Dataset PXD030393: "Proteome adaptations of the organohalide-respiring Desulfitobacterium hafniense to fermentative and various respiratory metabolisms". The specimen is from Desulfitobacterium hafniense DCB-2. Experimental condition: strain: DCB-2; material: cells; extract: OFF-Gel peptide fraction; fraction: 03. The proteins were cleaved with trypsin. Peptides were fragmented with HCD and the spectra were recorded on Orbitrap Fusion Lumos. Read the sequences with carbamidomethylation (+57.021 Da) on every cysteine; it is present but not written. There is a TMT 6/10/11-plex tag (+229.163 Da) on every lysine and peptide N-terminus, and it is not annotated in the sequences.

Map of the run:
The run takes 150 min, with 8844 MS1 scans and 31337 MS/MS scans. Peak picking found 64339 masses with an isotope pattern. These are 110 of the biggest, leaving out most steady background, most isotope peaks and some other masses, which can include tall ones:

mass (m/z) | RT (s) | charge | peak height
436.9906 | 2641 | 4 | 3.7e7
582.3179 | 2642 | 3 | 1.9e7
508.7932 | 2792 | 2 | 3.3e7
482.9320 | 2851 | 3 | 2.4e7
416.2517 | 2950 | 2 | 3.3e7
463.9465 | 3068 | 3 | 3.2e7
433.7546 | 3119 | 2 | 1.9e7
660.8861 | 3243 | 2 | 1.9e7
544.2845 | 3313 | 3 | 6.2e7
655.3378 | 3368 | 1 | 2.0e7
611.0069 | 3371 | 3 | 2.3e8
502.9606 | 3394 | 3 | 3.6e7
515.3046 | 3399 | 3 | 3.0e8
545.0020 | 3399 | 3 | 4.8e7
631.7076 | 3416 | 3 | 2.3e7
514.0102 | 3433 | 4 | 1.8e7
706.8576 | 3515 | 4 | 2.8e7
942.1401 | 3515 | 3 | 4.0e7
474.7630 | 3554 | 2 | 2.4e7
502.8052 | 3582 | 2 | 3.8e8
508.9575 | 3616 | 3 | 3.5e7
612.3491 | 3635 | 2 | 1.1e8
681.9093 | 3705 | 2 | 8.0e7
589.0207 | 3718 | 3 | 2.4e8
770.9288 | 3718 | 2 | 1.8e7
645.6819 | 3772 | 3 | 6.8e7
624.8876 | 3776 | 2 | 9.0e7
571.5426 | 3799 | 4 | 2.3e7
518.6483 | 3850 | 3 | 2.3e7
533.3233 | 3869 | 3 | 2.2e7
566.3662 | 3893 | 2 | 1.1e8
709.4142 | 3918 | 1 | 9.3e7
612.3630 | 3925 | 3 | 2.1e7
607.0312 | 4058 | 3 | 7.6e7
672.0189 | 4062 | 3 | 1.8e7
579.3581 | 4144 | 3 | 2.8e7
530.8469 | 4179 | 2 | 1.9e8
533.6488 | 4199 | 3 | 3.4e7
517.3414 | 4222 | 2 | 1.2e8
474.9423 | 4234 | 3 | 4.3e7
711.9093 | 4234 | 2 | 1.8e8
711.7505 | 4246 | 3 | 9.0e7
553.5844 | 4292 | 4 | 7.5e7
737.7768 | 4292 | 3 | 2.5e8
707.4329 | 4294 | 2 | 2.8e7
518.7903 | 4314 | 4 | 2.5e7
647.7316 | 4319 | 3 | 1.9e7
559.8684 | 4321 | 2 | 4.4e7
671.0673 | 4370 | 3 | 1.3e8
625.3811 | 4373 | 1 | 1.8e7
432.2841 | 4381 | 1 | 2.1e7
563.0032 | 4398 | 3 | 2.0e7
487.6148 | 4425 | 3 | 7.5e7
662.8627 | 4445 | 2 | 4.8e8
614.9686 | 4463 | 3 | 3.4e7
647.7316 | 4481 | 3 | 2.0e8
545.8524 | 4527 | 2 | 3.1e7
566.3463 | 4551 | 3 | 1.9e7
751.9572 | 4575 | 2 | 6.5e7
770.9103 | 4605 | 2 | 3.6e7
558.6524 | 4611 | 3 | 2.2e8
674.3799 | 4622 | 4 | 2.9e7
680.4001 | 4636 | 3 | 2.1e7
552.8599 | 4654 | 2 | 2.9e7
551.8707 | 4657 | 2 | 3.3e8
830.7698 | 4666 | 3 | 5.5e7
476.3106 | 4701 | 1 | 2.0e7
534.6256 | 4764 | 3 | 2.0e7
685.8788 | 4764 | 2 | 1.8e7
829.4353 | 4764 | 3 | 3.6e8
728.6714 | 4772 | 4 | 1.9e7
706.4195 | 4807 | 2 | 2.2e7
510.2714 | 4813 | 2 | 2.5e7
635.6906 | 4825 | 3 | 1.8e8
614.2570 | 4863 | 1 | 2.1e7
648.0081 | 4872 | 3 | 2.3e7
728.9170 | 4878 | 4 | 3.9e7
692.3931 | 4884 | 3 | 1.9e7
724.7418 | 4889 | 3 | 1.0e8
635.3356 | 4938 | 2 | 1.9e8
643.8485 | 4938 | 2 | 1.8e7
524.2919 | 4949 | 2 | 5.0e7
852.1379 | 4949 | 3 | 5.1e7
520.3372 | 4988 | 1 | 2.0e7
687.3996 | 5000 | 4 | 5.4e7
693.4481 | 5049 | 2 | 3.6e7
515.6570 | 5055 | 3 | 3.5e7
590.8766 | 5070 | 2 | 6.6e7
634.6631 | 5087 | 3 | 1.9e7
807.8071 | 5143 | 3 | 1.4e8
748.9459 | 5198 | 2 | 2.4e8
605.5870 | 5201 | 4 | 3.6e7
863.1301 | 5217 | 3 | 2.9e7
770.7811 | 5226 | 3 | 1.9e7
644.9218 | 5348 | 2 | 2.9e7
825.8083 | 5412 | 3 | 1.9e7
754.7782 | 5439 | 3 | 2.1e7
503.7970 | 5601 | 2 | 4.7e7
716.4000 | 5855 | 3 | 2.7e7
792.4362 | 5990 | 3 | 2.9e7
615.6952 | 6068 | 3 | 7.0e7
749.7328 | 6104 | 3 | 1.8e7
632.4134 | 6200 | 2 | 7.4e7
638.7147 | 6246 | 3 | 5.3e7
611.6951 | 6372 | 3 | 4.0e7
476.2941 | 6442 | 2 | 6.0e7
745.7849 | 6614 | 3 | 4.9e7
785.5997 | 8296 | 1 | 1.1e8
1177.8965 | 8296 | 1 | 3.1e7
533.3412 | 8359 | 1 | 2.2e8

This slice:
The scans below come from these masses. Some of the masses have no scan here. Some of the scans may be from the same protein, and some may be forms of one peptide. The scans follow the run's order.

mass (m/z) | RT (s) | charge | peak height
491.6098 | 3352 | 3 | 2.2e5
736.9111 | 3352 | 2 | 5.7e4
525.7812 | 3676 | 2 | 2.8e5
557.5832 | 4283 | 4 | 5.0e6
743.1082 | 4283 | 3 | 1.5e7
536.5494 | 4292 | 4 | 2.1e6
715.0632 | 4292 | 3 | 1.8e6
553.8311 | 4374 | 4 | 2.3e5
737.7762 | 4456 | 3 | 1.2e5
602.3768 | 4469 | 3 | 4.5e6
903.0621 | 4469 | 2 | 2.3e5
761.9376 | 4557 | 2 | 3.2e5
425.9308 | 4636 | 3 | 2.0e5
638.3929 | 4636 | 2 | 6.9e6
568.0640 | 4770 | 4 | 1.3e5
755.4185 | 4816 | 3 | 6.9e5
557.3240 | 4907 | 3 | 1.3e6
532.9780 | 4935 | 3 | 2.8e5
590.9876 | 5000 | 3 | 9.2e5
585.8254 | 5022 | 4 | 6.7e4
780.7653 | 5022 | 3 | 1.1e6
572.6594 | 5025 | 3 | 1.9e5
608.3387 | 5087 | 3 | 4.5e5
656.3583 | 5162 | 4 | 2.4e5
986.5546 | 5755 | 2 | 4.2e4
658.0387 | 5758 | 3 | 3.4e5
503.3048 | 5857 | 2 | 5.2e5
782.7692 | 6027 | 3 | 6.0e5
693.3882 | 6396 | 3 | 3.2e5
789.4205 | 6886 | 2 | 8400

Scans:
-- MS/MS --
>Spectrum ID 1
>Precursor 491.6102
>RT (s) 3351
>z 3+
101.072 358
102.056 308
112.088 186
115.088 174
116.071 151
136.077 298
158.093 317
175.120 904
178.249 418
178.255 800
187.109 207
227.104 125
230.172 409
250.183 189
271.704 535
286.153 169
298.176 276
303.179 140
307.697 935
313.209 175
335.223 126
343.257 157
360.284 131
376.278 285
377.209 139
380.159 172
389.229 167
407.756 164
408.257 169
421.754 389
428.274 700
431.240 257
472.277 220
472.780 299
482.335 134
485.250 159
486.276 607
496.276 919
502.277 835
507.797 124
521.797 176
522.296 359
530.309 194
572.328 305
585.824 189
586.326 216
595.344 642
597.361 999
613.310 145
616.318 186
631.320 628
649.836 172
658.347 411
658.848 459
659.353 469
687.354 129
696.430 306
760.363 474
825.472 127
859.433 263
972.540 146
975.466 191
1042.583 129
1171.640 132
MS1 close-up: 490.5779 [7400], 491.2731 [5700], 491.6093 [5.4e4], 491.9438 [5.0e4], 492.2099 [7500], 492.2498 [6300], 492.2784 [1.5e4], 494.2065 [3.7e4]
Identified fragments: Q immonium (101.072), E immonium (102.056), R-NH3 immonium (112.088), y1-NH3 (158.093), y1 (175.120), tag ion (230.172), b2 2+ (250.183), y2-NH3 (286.153), y2 (303.179), b3 2+ (307.697), b1 (343.257), b5 2+ (421.754), y3 (431.240), b2-NH3 (482.335), y4-NH3 (485.250), b6 2+ (486.276), y4 (502.277), b7 2+ (521.797), b8 2+ (585.824), b8 2+ iso1 (586.326), b3-NH3 (597.361), y5-H2O (613.310), y5 (631.320), b4-NH3 (696.430), y6 (760.363), b5-NH3 (825.472), y7 (859.433), b7 (1042.583)
Sequence: LRDVEEAQQR
Reliability: 99%
From: Flagellar motor switch protein FliG (Dhaf_4149, B8FTR5)

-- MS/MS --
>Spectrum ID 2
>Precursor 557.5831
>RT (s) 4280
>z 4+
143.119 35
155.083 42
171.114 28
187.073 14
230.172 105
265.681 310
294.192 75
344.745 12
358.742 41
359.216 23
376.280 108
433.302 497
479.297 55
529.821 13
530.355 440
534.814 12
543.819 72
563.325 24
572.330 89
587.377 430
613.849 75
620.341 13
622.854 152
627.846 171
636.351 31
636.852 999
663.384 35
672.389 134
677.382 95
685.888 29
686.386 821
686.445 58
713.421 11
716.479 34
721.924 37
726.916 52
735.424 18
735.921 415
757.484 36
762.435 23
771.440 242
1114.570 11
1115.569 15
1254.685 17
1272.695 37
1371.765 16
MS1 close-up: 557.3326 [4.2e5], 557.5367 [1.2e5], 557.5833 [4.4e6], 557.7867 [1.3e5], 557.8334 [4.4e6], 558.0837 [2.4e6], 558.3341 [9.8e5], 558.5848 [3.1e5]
Identified fragments: internal VA-CO (143.119), internal GP (155.083), internal VA (171.114), internal EG (187.073), tag ion (230.172), y3 2+ (265.681), y4 2+ (294.192), b2 2+ (358.742), b1 (359.216), y1 (376.280), y2 (433.302), b4 2+ (479.297), y3 (530.355), b5-H2O 2+ (534.814), b5 2+ (543.819), b6-H2O 2+ (563.325), b6 2+ (572.330), y4 (587.377), b7-H2O 2+ (627.846), b7 2+ (636.852), b8-H2O 2+ (677.382), b8 2+ (686.386), y5 (686.445), b2 (716.479), b9-H2O 2+ (726.916), b9 2+ (735.921), y6 (757.484), b10-H2O 2+ (762.435), b10 2+ (771.440), b7-H2O (1254.685), b7 (1272.695), b8 (1371.765)
Sequence: EKP[+15.9949]QEGEVVAVGPGK
Reliability: 75%
Competing matches: something else (25%)
From: Co-chaperonin GroES (groES, B8FNT6), if the peptide is right

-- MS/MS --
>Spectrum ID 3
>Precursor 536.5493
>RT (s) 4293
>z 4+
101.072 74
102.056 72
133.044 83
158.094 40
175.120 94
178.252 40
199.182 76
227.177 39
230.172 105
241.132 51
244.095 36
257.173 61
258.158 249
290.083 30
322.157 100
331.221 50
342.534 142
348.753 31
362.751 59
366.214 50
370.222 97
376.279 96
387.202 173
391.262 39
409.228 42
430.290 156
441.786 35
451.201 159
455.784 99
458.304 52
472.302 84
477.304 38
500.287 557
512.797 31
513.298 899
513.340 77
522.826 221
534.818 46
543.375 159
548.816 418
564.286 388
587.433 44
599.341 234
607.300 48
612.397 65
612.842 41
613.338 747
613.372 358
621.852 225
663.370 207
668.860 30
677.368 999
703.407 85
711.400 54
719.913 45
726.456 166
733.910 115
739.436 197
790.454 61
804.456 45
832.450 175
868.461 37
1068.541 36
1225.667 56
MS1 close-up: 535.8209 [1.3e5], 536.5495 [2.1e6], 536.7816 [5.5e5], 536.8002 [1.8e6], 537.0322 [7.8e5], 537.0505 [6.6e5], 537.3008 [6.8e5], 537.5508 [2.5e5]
Identified fragments: Q immonium (101.072), E immonium (102.056), y1-NH3 (158.094), y1 (175.120), internal LI-CO (199.182), internal LI (227.177), tag ion (230.172), y2-CH4SO (258.158), y2 (322.157), b5 3+ (342.534), b2 2+ (362.751), b6 3+ (366.214), y3-CH4SO (387.202), b3 2+ (391.262), b7 3+ (409.228), y3 (451.201), b4 2+ (455.784), y4-CH4SO (500.287), b5 2+ (513.298), b6 2+ (548.816), y4 (564.286), b1 (587.433), b7 2+ (613.338), y5-CH4SO (613.372), b8-NH3 2+ (668.860), y5 (677.368), y6-CH4SO (726.456), b9 2+ (733.910), y6 (790.454), b7 (1225.667)
Sequence: KHGEDAEQLILEM[+15.9949]R
Reliability: 99%
From: Serine--tRNA ligase (serS, B8FXX3)

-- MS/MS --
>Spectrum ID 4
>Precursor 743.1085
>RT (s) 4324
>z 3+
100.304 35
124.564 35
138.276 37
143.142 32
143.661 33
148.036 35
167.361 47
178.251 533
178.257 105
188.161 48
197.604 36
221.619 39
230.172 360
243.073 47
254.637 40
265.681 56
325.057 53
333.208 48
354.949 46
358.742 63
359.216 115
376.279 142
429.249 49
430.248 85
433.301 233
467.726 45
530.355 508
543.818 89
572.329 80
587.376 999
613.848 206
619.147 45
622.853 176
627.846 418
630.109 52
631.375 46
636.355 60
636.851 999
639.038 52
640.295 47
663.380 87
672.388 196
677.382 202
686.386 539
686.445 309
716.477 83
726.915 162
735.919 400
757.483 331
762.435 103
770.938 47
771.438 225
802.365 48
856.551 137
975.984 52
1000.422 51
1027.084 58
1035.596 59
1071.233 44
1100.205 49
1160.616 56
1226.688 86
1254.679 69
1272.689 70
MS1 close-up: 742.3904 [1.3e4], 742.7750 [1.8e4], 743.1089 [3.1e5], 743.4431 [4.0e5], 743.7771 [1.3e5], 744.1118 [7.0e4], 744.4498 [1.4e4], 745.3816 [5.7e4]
Identified fragments: tag ion (230.172), y3 2+ (265.681), b2 2+ (358.742), b1 (359.216), y1 (376.279), y2 (433.301), y3 (530.355), b5 2+ (543.818), b6 2+ (572.329), y4 (587.376), b7-H2O 2+ (627.846), b7 2+ (636.851), b8-H2O 2+ (677.382), b8 2+ (686.386), y5 (686.445), b2 (716.477), b9-H2O 2+ (726.915), b9 2+ (735.919), y6 (757.483), b10-H2O 2+ (762.435), b10 2+ (771.438), y7 (856.551), b7-H2O (1254.679), b7 (1272.689)
Sequence: EKP[+15.9949]QEGEVVAVGPGK
Reliability: 70%
Competing matches: something else (30%)
From: Co-chaperonin GroES (groES, B8FNT6), if the peptide is right

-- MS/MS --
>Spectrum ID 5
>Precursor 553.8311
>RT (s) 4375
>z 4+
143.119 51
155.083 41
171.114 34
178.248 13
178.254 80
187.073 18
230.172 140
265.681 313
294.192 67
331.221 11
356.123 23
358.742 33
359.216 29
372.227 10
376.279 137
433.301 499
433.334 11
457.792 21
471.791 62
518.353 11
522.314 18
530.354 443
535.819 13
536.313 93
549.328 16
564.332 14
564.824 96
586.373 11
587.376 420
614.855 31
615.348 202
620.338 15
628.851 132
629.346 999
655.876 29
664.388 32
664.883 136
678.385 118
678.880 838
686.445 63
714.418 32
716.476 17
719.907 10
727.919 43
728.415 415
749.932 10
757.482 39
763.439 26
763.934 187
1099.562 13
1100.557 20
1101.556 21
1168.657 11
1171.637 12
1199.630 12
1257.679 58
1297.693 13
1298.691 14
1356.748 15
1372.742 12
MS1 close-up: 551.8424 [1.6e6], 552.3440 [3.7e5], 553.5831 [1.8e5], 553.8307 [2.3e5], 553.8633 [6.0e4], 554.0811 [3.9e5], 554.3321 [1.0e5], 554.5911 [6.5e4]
Identified fragments: internal VA-CO (143.119), internal GP (155.083), internal VA (171.114), internal EG (187.073), tag ion (230.172), y3 2+ (265.681), y4 2+ (294.192), a1 (331.221), b2 2+ (358.742), b1 (359.216), y1 (376.279), y2 (433.301), b4 2+ (471.791), y3 (530.354), b5 2+ (536.313), precursor-H2O 4+ (549.328), b6 2+ (564.824), y4 (587.376), b7-H2O 2+ (620.338), b7 2+ (629.346), b8 2+ (678.880), y5 (686.445), b2 (716.476), b9-NH3 2+ (719.907), b9 2+ (728.415), y6 (757.482), b10 2+ (763.934), b7 (1257.679), b8 (1356.748)
Sequence: EKPQ[+0.9840]EGEVVAVGPGK
Reliability: 95%
From: Co-chaperonin GroES (groES, B8FNT6)

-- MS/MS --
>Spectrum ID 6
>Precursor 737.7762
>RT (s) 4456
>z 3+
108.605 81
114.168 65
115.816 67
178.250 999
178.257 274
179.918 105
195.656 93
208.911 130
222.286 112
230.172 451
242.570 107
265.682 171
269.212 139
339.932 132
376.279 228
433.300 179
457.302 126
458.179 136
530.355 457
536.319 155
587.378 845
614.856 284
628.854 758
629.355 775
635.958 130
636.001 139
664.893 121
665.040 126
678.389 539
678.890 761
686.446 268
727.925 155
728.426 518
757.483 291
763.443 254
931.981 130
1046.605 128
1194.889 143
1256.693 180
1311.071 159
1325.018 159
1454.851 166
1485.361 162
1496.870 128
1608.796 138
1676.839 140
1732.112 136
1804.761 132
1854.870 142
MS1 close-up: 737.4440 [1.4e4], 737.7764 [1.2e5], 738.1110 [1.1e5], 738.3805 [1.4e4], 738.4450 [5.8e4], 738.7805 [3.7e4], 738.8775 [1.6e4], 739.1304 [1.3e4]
Relative to scan 5, the neutral mass is about 0.99 Da lighter. Recurring here: that scan's y1, y2, y3, y3 2+, y4, y5 and y6. Shifted by that mass, divided by the ion's charge: that scan's b7 to 1256.693, b7 2+ to 628.854, b8 2+ to 678.389, b9 2+ to 727.925, b10 2+ to 763.443.
Identified fragments: tag ion (230.172), y3 2+ (265.682), y1 (376.279), y2 (433.300), y3 (530.355), y4 (587.378), b7 2+ (628.854), b7 2+ iso1 (629.355), b8 2+ (678.389), b8 2+ iso1 (678.890), y5 (686.446), b9 2+ (727.925), y6 (757.483), b10 2+ (763.443), b7 (1256.693), b9 (1454.851)
Sequence: EKPQEGEVVAVGPGK
Reliability: 99%
From: Co-chaperonin GroES (groES, B8FNT6)

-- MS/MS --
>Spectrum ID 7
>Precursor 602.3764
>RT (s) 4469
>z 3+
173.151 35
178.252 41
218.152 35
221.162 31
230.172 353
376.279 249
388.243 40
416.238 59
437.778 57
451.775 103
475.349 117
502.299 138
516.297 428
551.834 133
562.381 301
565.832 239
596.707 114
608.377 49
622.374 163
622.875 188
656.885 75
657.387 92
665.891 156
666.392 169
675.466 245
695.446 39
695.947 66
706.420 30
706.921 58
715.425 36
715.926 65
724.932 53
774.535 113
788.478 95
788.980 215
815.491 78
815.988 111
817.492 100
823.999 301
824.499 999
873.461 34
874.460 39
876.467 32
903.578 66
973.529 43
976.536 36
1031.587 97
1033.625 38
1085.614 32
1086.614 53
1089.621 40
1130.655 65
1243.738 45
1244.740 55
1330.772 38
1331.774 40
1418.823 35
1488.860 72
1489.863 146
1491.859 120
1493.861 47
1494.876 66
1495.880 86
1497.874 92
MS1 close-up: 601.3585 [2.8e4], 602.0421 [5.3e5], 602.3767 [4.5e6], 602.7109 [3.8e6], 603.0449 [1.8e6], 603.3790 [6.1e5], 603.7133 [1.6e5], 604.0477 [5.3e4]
Identified fragments: tag ion (230.172), y1 (376.279), a2 (388.243), b2 (416.238), b4 2+ (451.775), y2 (475.349), b5 2+ (516.297), y3 (562.381), b6 2+ (565.832), b7 2+ (622.374), b7 2+ iso1 (622.875), b8-H2O 2+ (656.885), b8-H2O 2+ iso1 (657.387), b8 2+ (665.891), b8 2+ iso1 (666.392), y4 (675.466), y8 2+ (695.446), b9-H2O 2+ (706.420), b9 2+ (715.425), y5 (774.535), y6 (903.578), b5 (1031.587), b6 (1130.655), b7 (1243.738), b7 iso1 (1244.740), b8 (1330.772), b8 iso1 (1331.774)
Sequence: GEKEEVLSVK
Reliability: 99%
From: RNA binding S1 domain protein (Dhaf_1388, B8G2C6)

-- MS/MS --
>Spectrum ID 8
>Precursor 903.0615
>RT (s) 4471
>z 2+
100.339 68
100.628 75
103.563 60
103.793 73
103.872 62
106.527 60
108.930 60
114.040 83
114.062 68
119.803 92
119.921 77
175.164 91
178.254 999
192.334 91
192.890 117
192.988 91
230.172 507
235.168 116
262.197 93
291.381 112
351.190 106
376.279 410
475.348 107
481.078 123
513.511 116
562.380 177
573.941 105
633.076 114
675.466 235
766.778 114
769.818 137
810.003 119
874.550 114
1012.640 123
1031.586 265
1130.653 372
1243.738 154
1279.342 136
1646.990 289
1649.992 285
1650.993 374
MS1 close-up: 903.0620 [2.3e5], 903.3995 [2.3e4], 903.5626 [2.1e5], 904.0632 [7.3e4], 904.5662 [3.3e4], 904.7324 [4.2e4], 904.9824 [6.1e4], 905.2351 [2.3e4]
The same neutral mass as scan 7, at another charge and at about the same time. The peaks in common include that scan's b5, b6, b7, y1, y2, y3 and y4.
Identified fragments: tag ion (230.172), y1 (376.279), y2 (475.348), y3 (562.380), y4 (675.466), b5 (1031.586), b6 (1130.653), b7 (1243.738)
Sequence: GEKEEVLSVK
Reliability: 99%
From: RNA binding S1 domain protein (Dhaf_1388, B8G2C6)

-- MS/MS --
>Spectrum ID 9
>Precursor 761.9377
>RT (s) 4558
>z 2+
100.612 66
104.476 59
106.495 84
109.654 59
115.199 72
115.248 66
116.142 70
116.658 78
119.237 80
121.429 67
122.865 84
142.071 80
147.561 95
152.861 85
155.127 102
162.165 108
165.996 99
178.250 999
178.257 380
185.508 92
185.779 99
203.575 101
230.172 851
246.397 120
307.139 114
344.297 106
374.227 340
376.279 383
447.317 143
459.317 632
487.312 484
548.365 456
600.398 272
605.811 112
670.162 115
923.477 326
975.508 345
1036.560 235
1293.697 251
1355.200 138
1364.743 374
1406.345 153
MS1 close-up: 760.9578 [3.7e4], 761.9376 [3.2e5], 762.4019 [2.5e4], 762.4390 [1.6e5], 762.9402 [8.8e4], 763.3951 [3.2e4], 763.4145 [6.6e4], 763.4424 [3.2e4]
Identified fragments: tag ion (230.172), b2 (374.227), y1 (376.279), y2 (447.317), a3 (459.317), b3 (487.312), y3 (548.365), b4 (600.398), y6 (923.477), b7 (975.508), y7 (1036.560)
Sequence: SGIIM[+31.9898]PDTAK
Reliability: 85%
Competing matches: something else (15%)
From: Co-chaperonin GroES (groES, B8FNT6)

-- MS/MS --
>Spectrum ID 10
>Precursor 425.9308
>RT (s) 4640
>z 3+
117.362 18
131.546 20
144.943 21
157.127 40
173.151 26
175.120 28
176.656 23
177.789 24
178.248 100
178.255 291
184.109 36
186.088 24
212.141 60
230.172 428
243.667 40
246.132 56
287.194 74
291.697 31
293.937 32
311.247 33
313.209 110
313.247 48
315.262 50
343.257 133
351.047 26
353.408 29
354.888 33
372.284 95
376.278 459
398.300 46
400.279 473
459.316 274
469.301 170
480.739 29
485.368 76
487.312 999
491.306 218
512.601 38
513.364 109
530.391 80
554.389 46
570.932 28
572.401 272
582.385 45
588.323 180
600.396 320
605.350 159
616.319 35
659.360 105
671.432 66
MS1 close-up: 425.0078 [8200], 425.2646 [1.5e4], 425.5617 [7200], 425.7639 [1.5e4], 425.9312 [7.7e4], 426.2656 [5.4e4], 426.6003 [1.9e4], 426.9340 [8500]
Identified fragments: internal AN (186.088), tag ion (230.172), a1 (315.262), b1 (343.257), a2 (372.284), y1 (376.278), b2 (400.279), a3 (459.316), b3-H2O (469.301), b3 (487.312), y2 (491.306), a4 (572.401), b4-H2O (582.385), y3-NH3 (588.323), b4 (600.396), y3 (605.350), y4-NH3 (659.360), b5 (671.432)
Sequence: LGSLANDK
Reliability: 99%
From: CO dehydrogenase/acetyl-CoA synthase delta subunit, TIM barrel (Dhaf_2793, B8FX98)

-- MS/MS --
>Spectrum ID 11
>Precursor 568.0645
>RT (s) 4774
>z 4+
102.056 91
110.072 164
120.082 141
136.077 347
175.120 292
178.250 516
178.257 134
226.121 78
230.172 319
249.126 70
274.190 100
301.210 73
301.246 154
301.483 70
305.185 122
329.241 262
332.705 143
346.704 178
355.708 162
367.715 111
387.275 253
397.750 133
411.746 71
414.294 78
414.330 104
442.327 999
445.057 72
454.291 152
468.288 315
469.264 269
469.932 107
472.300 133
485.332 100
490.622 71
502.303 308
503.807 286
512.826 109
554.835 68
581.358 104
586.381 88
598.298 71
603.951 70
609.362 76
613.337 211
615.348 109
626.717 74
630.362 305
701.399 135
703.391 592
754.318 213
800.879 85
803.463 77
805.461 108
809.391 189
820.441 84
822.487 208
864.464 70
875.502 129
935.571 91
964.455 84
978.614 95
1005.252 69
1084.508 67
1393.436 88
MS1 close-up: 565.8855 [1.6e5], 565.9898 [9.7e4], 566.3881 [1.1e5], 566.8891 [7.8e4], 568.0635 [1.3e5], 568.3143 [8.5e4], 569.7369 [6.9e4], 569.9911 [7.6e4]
Identified fragments: E immonium (102.056), H immonium (110.072), Y immonium (136.077), y1 (175.120), tag ion (230.172), y2 (274.190), a1 (301.246), b1 (329.241), y3 (387.275), a2 (414.330), b2 (442.327), b10 3+ (469.264), y4 (502.303), b7 2+ (512.826), b8 2+ (581.358), y5-NH3 (613.337), y5 (630.362), y6 (701.399), b10 2+ (703.391), y13-NH3 2+ (800.879), y13 2+ (809.391), b12 2+ (820.441), y7 (864.464)
Sequence: VLPISERHEDYAQDIVR
Reliability: 99%
From: Threonine--tRNA ligase (thrS, B8FZH0)

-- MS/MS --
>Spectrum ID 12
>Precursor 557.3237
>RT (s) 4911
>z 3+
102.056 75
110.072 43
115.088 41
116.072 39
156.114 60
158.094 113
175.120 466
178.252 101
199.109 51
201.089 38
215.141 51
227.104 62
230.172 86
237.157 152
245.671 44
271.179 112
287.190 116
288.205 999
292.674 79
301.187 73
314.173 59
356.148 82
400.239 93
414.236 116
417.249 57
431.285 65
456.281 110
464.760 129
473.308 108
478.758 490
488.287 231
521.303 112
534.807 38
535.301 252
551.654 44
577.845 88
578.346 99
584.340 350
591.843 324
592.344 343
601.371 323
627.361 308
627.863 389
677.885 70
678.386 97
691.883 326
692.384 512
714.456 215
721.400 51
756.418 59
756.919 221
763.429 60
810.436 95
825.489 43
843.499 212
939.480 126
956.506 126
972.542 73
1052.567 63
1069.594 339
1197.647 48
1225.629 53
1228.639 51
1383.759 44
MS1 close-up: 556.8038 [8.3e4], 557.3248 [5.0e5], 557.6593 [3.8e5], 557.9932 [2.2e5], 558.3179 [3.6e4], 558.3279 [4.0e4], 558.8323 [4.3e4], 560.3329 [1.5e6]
Identified fragments: E immonium (102.056), y1-NH3 (158.094), y1 (175.120), internal PE-CO (199.109), internal AE (201.089), internal PE (227.104), tag ion (230.172), b2 2+ (237.157), y2-NH3 (271.179), y2 (288.205), b3-NH3 2+ (292.674), b3 2+ (301.187), internal LAE (314.173), internal PEE (356.148), b5 2+ (414.236), y3 (417.249), b2-NH3 (456.281), b2 (473.308), b6 2+ (478.758), y4 (488.287), b7 2+ (535.301), precursor-NH3 3+ (551.654), b3-NH3 (584.340), b8 2+ (591.843), b8 2+ iso1 (592.344), b3 (601.371), b9 2+ (627.361), b9 2+ iso1 (627.863), b10 2+ (691.883), b10 2+ iso1 (692.384), y6 (714.456), b5-NH3 (810.436), y7-H2O (825.489), y7 (843.499), b6-NH3 (939.480), b6 (956.506), y8 (972.542), b7-NH3 (1052.567), b7 (1069.594), y10 (1197.647)
Sequence: SRQPEEILAEIR
Reliability: 99%
From: tRNA-2-methylthio-N(6)-dimethylallyladenosine synthase (miaB, Q24X58)

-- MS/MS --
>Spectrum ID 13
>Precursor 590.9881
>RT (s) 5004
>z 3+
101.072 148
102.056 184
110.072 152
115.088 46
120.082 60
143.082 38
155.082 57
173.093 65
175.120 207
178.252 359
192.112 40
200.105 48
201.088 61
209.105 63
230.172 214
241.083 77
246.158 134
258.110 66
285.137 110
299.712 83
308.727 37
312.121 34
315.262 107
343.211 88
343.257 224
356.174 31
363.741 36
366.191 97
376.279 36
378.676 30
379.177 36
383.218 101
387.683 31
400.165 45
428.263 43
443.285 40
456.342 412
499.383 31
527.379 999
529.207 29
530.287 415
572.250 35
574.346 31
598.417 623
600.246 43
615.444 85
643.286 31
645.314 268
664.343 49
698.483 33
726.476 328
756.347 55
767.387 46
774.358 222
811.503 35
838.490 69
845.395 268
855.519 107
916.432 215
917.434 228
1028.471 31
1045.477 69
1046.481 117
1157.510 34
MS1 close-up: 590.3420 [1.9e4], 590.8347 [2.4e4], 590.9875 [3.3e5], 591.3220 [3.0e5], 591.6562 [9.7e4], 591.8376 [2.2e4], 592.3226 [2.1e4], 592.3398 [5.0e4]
Identified fragments: Q immonium (101.072), E immonium (102.056), H immonium (110.072), internal AA-CO (115.088), F immonium (120.082), internal AA (143.082), internal EA-CO (173.093), y1 (175.120), y3 2+ (192.112), internal AQ (200.105), internal EA (201.088), internal HA (209.105), tag ion (230.172), y2 (246.158), internal QE (258.110), internal FH (285.137), a1 (315.262), b1 (343.257), internal FHA (356.174), y3-NH3 (366.191), y6-H2O 2+ (378.676), y3 (383.218), y6 2+ (387.683), internal DFH (400.165), b2 (456.342), a3 (499.383), b3 (527.379), internal EDFH (529.207), y4 (530.287), b4 (598.417), y5 (645.314), a5 (698.483), b5 (726.476), y6-H2O (756.347), y6 (774.358), b6-NH3 (838.490), y7 (845.395), b6 (855.519), y8 (916.432), y8 iso1 (917.434), y9 (1045.477)
Sequence: ILAAQEAAEDFHAR
Reliability: 99%
From: tRNA pseudouridine synthase A (truA, B8FTY6)

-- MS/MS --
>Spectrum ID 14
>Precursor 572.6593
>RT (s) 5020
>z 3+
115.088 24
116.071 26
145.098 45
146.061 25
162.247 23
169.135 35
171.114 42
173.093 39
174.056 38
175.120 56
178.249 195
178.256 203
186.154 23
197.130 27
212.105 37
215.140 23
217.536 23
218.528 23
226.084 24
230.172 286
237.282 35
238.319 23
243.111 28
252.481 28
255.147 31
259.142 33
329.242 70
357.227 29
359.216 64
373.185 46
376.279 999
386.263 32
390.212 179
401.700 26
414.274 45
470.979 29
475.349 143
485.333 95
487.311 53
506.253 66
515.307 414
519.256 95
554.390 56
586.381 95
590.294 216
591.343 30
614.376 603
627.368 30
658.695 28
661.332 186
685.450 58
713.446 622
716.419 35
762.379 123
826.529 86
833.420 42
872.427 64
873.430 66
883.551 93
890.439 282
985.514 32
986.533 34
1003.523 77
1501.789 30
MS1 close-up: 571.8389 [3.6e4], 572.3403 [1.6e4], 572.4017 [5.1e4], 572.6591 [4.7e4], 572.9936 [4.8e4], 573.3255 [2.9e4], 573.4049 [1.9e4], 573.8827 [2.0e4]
Identified fragments: internal AT-CO (145.098), internal IG (171.114), internal AT (173.093), y1 (175.120), tag ion (230.172), y2-NH3 (259.142), b1 (329.242), y4-NH3 (373.185), b2 (386.263), y4 (390.212), a3 (487.311), b3 (515.307), y5 (519.256), a4 (586.381), y6 (590.294), b4 (614.376), y7 (661.332), a5 (685.450), b5 (713.446), y8 (762.379), b6 (826.529), y9 (833.420), y10-H2O (872.427), y10-H2O iso1 (873.430), b7 (883.551), y10 (890.439), y11-H2O (985.514), y11 (1003.523)
Sequence: VGEVVIGATAAEGGTR
Reliability: 99%
From: CO dehydrogenase/acetyl-CoA synthase delta subunit, TIM barrel (Dhaf_2793, B8FX98)

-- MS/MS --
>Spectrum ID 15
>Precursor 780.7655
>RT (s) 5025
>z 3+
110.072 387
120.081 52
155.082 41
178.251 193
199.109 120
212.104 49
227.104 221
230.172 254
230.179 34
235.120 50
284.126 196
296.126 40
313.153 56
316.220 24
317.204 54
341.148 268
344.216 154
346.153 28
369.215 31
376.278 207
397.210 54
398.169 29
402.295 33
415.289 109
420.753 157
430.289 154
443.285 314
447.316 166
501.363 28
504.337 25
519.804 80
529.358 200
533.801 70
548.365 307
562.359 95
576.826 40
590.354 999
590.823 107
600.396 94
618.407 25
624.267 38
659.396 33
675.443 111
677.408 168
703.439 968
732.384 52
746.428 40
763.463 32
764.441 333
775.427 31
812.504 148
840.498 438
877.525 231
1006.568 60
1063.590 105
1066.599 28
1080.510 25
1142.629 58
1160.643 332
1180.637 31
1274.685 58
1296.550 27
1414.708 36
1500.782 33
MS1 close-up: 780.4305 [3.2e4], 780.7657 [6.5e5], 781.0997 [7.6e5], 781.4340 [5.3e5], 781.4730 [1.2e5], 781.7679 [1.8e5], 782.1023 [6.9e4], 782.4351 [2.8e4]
Identified fragments: H immonium (110.072), F immonium (120.081), internal PG (155.082), internal PE-CO (199.109), internal NP (212.104), internal PE (227.104), tag ion (230.172), internal HP (235.120), internal PGE (284.126), a1 (316.220), internal PEN (341.148), b1 (344.216), y1 (376.278), internal PGEL (397.210), internal ENPG (398.169), a2 (415.289), b5 2+ (420.753), y2-NH3 (430.289), b2 (443.285), y2 (447.316), b7 2+ (533.801), y3 (548.365), a3 (562.359), b3 (590.354), b8 2+ (590.823), internal PENPGE (624.267), y4-H2O (659.396), a4 (675.443), y4 (677.408), b4 (703.439), b11 2+ (732.384), y5-H2O (746.428), y5 (764.441), a5 (812.504), b5 (840.498), y6 (877.525), y7 (1006.568), y8 (1063.590), b7 (1066.599), y9-H2O (1142.629), y9 (1160.643), b8 (1180.637), y10 (1274.685), y12 (1500.782)
Sequence: NVFIHPENPGELSETAK
Reliability: 99%
From: Glutamine synthetase (Dhaf_0994, B8FYG7)

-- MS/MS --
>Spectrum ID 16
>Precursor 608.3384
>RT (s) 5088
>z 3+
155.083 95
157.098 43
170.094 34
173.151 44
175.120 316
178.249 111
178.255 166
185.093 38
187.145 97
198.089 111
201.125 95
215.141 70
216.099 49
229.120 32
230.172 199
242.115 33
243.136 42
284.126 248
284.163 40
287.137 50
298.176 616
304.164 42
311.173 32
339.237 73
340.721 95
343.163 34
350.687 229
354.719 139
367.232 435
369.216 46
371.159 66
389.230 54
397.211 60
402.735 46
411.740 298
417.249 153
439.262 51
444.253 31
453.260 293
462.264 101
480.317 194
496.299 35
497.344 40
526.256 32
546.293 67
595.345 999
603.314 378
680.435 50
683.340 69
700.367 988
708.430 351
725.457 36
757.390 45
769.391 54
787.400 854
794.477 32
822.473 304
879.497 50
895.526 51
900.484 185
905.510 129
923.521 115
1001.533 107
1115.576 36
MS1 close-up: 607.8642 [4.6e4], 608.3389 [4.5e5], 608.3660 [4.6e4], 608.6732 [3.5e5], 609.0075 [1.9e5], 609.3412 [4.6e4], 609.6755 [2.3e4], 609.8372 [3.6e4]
Identified fragments: internal PG (155.083), internal SP-CO (157.098), y1 (175.120), internal SP (185.093), internal TL-CO (187.145), internal NT-H2O (198.089), internal LS (201.125), internal TL (215.141), internal NT (216.099), internal ID (229.120), tag ion (230.172), internal SPG (242.115), internal EI (243.136), internal PGE (284.126), y2-NH3 (287.137), b3 2+ (298.176), y2 (304.164), a1 (339.237), internal DLN (343.163), y6 2+ (350.687), b4 2+ (354.719), b1 (367.232), internal SPGE (371.159), internal PGEI (397.211), b5-H2O 2+ (402.735), b5 2+ (411.740), y3 (417.249), b6-H2O 2+ (453.260), b6 2+ (462.264), b2 (480.317), internal PGEIE (526.256), y4 (546.293), b3 (595.345), y5 (603.314), a4 (680.435), y6-NH3 (683.340), y6 (700.367), b4 (708.430), y7-H2O (769.391), y7 (787.400), a5 (794.477), b5 (822.473), a6 (895.526), y8 (900.484), b6-H2O (905.510), b6 (923.521), y9 (1001.533), y10 (1115.576)
Sequence: HIDLNTLSPGEIER
Reliability: 99%
From: Polysaccharide deacetylase (Dhaf_3012, B8FYW2)

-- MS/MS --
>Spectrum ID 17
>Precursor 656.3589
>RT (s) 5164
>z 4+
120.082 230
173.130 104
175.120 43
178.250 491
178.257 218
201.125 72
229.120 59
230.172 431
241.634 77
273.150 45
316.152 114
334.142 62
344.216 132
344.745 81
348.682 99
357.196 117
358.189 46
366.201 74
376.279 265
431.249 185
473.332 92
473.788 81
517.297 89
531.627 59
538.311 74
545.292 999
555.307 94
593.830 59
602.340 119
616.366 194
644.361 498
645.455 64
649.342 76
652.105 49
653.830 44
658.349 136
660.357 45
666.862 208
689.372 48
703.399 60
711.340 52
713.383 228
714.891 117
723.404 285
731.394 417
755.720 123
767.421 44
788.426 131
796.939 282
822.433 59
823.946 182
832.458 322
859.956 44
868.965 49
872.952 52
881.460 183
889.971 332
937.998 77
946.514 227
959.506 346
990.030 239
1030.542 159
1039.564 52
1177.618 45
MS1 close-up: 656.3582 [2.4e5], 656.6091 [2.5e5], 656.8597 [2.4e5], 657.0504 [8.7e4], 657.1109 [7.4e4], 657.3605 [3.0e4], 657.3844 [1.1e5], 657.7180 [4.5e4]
Identified fragments: F immonium (120.082), internal SL-CO (173.130), internal SL (201.125), internal LD (229.120), tag ion (230.172), internal SLD (316.152), internal DAF (334.142), b1 (344.216), y3 2+ (344.745), y1 (376.279), b2 (431.249), y5 2+ (473.788), a3 (517.297), y10 3+ (531.627), y6 2+ (538.311), b3 (545.292), y11 3+ (555.307), y7-NH3 2+ (593.830), y7 2+ (602.340), a4 (616.366), b4 (644.361), precursor-NH3 4+ (652.105), y8-NH3 2+ (658.349), y14 3+ (660.357), y8 2+ (666.862), a5 (703.399), b5-H2O (713.383), y9-NH3 2+ (714.891), y9 2+ (723.404), b5 (731.394), y10-NH3 2+ (788.426), y10 2+ (796.939), y11-NH3 2+ (823.946), y11 2+ (832.458), y12-NH3 2+ (881.460), y12 2+ (889.971), y13-NH3 2+ (937.998), y13 2+ (946.514), b7 (959.506), y14 2+ (990.030), b8 (1030.542), y15 2+ (1039.564), b9 (1177.618)
Sequence: NSNVSLDAFLEQEEERRK
Reliability: 99%
From: Serine--tRNA ligase (serS, B8FXX3)

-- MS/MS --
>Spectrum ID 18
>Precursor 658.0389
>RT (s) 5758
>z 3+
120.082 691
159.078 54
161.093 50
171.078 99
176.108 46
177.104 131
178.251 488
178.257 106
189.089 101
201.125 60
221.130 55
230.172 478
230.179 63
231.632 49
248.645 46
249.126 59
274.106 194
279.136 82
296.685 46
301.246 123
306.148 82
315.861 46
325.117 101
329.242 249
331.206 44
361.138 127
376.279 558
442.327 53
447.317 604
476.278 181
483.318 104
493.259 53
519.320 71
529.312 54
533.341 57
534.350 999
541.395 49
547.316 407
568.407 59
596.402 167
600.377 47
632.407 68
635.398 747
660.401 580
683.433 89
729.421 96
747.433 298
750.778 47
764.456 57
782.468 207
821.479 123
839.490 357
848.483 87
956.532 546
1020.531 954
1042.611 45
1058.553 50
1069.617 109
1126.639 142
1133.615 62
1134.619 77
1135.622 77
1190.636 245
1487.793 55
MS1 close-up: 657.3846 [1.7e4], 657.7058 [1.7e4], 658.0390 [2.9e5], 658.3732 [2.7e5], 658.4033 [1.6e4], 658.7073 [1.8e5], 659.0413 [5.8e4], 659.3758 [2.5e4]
Identified fragments: F immonium (120.082), internal TG (159.078), internal ST-CO (161.093), internal ST-H2O (171.078), internal ST (189.089), internal LS (201.125), internal FT-CO (221.130), tag ion (230.172), internal FT (249.126), internal TGD (274.106), a1 (301.246), internal GFT (306.148), b1 (329.242), internal STGD (361.138), y1 (376.279), y2 (447.317), b2 (476.278), b3-CH4SO (483.318), a3 (519.320), y3 (534.350), b3 (547.316), b4-CH4SO (596.402), a4 (632.407), y4 (635.398), b4 (660.401), b5-CH4SO (683.433), b5-H2O (729.421), b5 (747.433), y5-H2O (764.456), y5 (782.468), y6-H2O (821.479), y6 (839.490), b6 (848.483), b8-CH4SO (956.532), b8 (1020.531), b9-CH4SO (1069.617), b10-CH4SO (1126.639), b9 (1133.615), b9 iso1 (1134.619), b9 iso2 (1135.622), b10 (1190.636)
Sequence: VM[+15.9949]ALSTGDLGFTSAK
Reliability: 99%
From: Serine--tRNA ligase (serS, B8FXX3)

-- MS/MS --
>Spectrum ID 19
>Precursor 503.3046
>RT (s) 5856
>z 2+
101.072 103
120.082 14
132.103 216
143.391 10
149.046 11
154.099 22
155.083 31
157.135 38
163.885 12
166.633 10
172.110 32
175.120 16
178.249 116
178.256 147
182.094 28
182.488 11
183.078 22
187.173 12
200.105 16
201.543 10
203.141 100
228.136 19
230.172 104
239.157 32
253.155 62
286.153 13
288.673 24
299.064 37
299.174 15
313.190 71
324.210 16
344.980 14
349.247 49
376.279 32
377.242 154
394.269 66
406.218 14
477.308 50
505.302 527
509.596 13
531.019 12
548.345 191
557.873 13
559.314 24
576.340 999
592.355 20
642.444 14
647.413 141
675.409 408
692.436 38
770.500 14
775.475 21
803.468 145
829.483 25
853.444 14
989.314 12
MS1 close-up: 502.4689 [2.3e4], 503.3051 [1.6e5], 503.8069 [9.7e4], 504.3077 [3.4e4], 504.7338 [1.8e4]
Identified fragments: Q immonium (101.072), F immonium (120.082), y1 (132.103), internal QA-CO (172.110), internal QA (200.105), y2 (203.141), internal VQ (228.136), tag ion (230.172), internal QAV (299.174), y3-H2O (313.190), a1 (349.247), b1 (377.242), a2 (477.308), b2 (505.302), a3 (548.345), b3-NH3 (559.314), b3 (576.340), a4 (647.413), b4 (675.409), a5 (775.475), b5 (803.468)
Sequence: FQAVQAL
Reliability: 99%
From: ATP-dependent RNA helicase CshA (Dhaf_3118, B8G080)

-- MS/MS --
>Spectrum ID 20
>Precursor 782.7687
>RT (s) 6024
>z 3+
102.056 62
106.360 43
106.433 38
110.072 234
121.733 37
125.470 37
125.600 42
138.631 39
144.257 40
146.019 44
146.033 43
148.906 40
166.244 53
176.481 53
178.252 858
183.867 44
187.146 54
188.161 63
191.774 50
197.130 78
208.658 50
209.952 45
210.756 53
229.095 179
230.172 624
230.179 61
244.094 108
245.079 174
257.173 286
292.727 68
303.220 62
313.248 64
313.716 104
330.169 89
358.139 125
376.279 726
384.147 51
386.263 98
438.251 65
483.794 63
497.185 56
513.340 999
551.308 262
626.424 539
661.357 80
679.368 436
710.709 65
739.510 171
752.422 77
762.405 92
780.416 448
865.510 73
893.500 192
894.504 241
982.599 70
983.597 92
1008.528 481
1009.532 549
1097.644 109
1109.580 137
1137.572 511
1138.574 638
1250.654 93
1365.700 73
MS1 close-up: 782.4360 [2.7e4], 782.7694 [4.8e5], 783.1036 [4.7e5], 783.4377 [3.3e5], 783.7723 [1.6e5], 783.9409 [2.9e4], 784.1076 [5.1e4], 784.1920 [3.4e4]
Identified fragments: E immonium (102.056), H immonium (110.072), internal NN (229.095), tag ion (230.172), internal NE (244.094), internal DE (245.079), y2 2+ (257.173), y3 2+ (313.716), internal TLD (330.169), internal NNE (358.139), y1 (376.279), y2 (513.340), b3 (551.308), y3 (626.424), b4-H2O (661.357), b4 (679.368), y4 (739.510), a5 (752.422), b5-H2O (762.405), b5 (780.416), a6 (865.510), b6 (893.500), y6 (982.599), b7 (1008.528), b7 iso1 (1009.532), a8 (1109.580), b8 (1137.572), b8 iso1 (1138.574), b9 (1250.654)
Sequence: YGTQTLDEINNELLHK
Reliability: 99%
From: 3-dehydroquinate dehydratase (aroQ, B8FQ77)

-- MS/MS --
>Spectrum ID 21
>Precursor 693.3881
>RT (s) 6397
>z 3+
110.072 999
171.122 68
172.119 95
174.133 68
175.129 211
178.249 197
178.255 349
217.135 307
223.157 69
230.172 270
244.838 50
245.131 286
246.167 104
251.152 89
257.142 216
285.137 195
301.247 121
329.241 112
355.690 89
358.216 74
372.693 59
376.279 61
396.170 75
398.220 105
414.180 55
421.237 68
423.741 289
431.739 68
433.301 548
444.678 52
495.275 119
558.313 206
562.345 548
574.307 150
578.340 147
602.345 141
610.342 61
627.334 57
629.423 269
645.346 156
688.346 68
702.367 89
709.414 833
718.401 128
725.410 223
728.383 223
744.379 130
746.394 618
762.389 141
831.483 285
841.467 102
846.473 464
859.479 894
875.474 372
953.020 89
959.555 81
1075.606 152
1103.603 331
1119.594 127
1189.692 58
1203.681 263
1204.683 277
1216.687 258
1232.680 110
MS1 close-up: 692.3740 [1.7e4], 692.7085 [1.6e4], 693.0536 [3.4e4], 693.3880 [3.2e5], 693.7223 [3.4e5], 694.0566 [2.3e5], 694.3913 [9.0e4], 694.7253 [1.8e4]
Identified fragments: H immonium (110.072), internal LH-CO (223.157), tag ion (230.172), internal LH (251.152), internal HF-CO (257.142), internal HF (285.137), a1 (301.247), b1 (329.241), y1 (376.279), internal HFE-H2O (396.170), internal FLH (398.220), internal HFE (414.180), y5 2+ (423.741), y2 (433.301), b4 (558.313), y3 (562.345), y8 2+ (610.342), b5-H2O (627.334), b5 (645.346), y4 (709.414), a6 (718.401), b6-H2O (728.383), b6 (746.394), a7 (831.483), b7-H2O (841.467), y5 (846.473), b7 (859.479), y6 (959.555), b9 (1119.594), a10 (1204.683), b10 (1232.680)
Sequence: VGGDSTLP[+15.9949]FLHFEGK
Reliability: 70%
Competing matches: something else (30%)
From: CO dehydrogenase/acetyl-CoA synthase delta subunit, TIM barrel (Dhaf_2793, B8FX98), if the peptide is right

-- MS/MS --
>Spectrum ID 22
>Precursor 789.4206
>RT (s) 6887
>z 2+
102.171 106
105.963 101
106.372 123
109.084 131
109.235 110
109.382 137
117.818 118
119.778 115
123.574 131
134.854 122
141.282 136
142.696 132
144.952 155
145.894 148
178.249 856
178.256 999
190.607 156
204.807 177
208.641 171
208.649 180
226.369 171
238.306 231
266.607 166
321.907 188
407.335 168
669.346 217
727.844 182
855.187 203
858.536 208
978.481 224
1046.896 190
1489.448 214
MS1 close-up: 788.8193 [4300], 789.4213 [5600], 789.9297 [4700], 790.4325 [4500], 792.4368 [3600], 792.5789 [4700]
Identified fragments: no ion series assigned
Sequence: no confident match

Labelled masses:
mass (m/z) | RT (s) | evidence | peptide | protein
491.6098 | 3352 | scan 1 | LRDVEEAQQR | Flagellar motor switch protein FliG (B8FTR5)
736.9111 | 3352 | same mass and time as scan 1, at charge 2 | LRDVEEAQQR | Flagellar motor switch protein FliG (B8FTR5)
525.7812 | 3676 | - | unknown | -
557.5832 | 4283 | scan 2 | EKP[+15.9949]QEGEVVAVGPGK (uncertain) | groES, if the peptide is right
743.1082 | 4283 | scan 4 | EKP[+15.9949]QEGEVVAVGPGK (uncertain) | groES, if the peptide is right
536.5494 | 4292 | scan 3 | KHGEDAEQLILEM[+15.9949]R | serS
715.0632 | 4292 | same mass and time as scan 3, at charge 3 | KHGEDAEQLILEM[+15.9949]R | serS
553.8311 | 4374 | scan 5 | EKPQ[+0.9840]EGEVVAVGPGK | groES
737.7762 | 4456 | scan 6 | EKPQEGEVVAVGPGK | groES
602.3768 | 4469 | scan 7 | GEKEEVLSVK | RNA binding S1 domain protein (B8G2C6)
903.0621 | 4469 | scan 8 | GEKEEVLSVK | RNA binding S1 domain protein (B8G2C6)
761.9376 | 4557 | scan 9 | SGIIM[+31.9898]PDTAK | groES
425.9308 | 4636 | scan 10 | LGSLANDK | CO dehydrogenase/acetyl-CoA synthase delta subunit, TIM barrel (B8FX98)
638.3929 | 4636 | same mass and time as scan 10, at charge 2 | LGSLANDK | CO dehydrogenase/acetyl-CoA synthase delta subunit, TIM barrel (B8FX98)
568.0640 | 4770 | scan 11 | VLPISERHEDYAQDIVR | thrS
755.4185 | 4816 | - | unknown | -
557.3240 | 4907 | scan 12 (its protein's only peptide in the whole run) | SRQPEEILAEIR | miaB (rests on one peptide)
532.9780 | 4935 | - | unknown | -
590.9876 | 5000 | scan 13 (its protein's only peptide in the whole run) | ILAAQEAAEDFHAR | truA (rests on one peptide)
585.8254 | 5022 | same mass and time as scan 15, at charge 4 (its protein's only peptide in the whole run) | NVFIHPENPGELSETAK | Glutamine synthetase (B8FYG7) (rests on one peptide)
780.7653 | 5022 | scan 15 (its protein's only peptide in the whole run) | NVFIHPENPGELSETAK | Glutamine synthetase (B8FYG7) (rests on one peptide)
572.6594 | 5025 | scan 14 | VGEVVIGATAAEGGTR | CO dehydrogenase/acetyl-CoA synthase delta subunit, TIM barrel (B8FX98)
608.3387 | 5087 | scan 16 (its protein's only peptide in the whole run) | HIDLNTLSPGEIER | Polysaccharide deacetylase (B8FYW2) (rests on one peptide)
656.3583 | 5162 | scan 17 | NSNVSLDAFLEQEEERRK | serS
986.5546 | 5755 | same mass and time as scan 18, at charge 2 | VM[+15.9949]ALSTGDLGFTSAK | serS
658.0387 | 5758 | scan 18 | VM[+15.9949]ALSTGDLGFTSAK | serS
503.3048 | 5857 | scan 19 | FQAVQAL | ATP-dependent RNA helicase CshA (B8G080)
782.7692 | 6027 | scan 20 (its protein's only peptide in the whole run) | YGTQTLDEINNELLHK | aroQ (rests on one peptide)
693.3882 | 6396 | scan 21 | VGGDSTLP[+15.9949]FLHFEGK (uncertain) | CO dehydrogenase/acetyl-CoA synthase delta subunit, TIM barrel (B8FX98), if the peptide is right
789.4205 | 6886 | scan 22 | unknown | -

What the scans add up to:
- Scans 3, 17 and 18: 3 peptides of Serine--tRNA ligase (serS, B8FXX3). These scans cover residues 22-39, 63-76 and 317-331 of its 421 residues.
- Scans 5, 6 and 9: 2 peptides of Co-chaperonin GroES (groES, B8FNT6). These scans cover residues 23-47 of its 94 residues. Scans 2 and 4 may belong here too.
- Scans 10 and 14: 2 peptides of CO dehydrogenase/acetyl-CoA synthase delta subunit, TIM barrel (Dhaf_2793, B8FX98). These scans cover residues 14-29 and 236-243 of its 322 residues. Scan 21 may belong here too.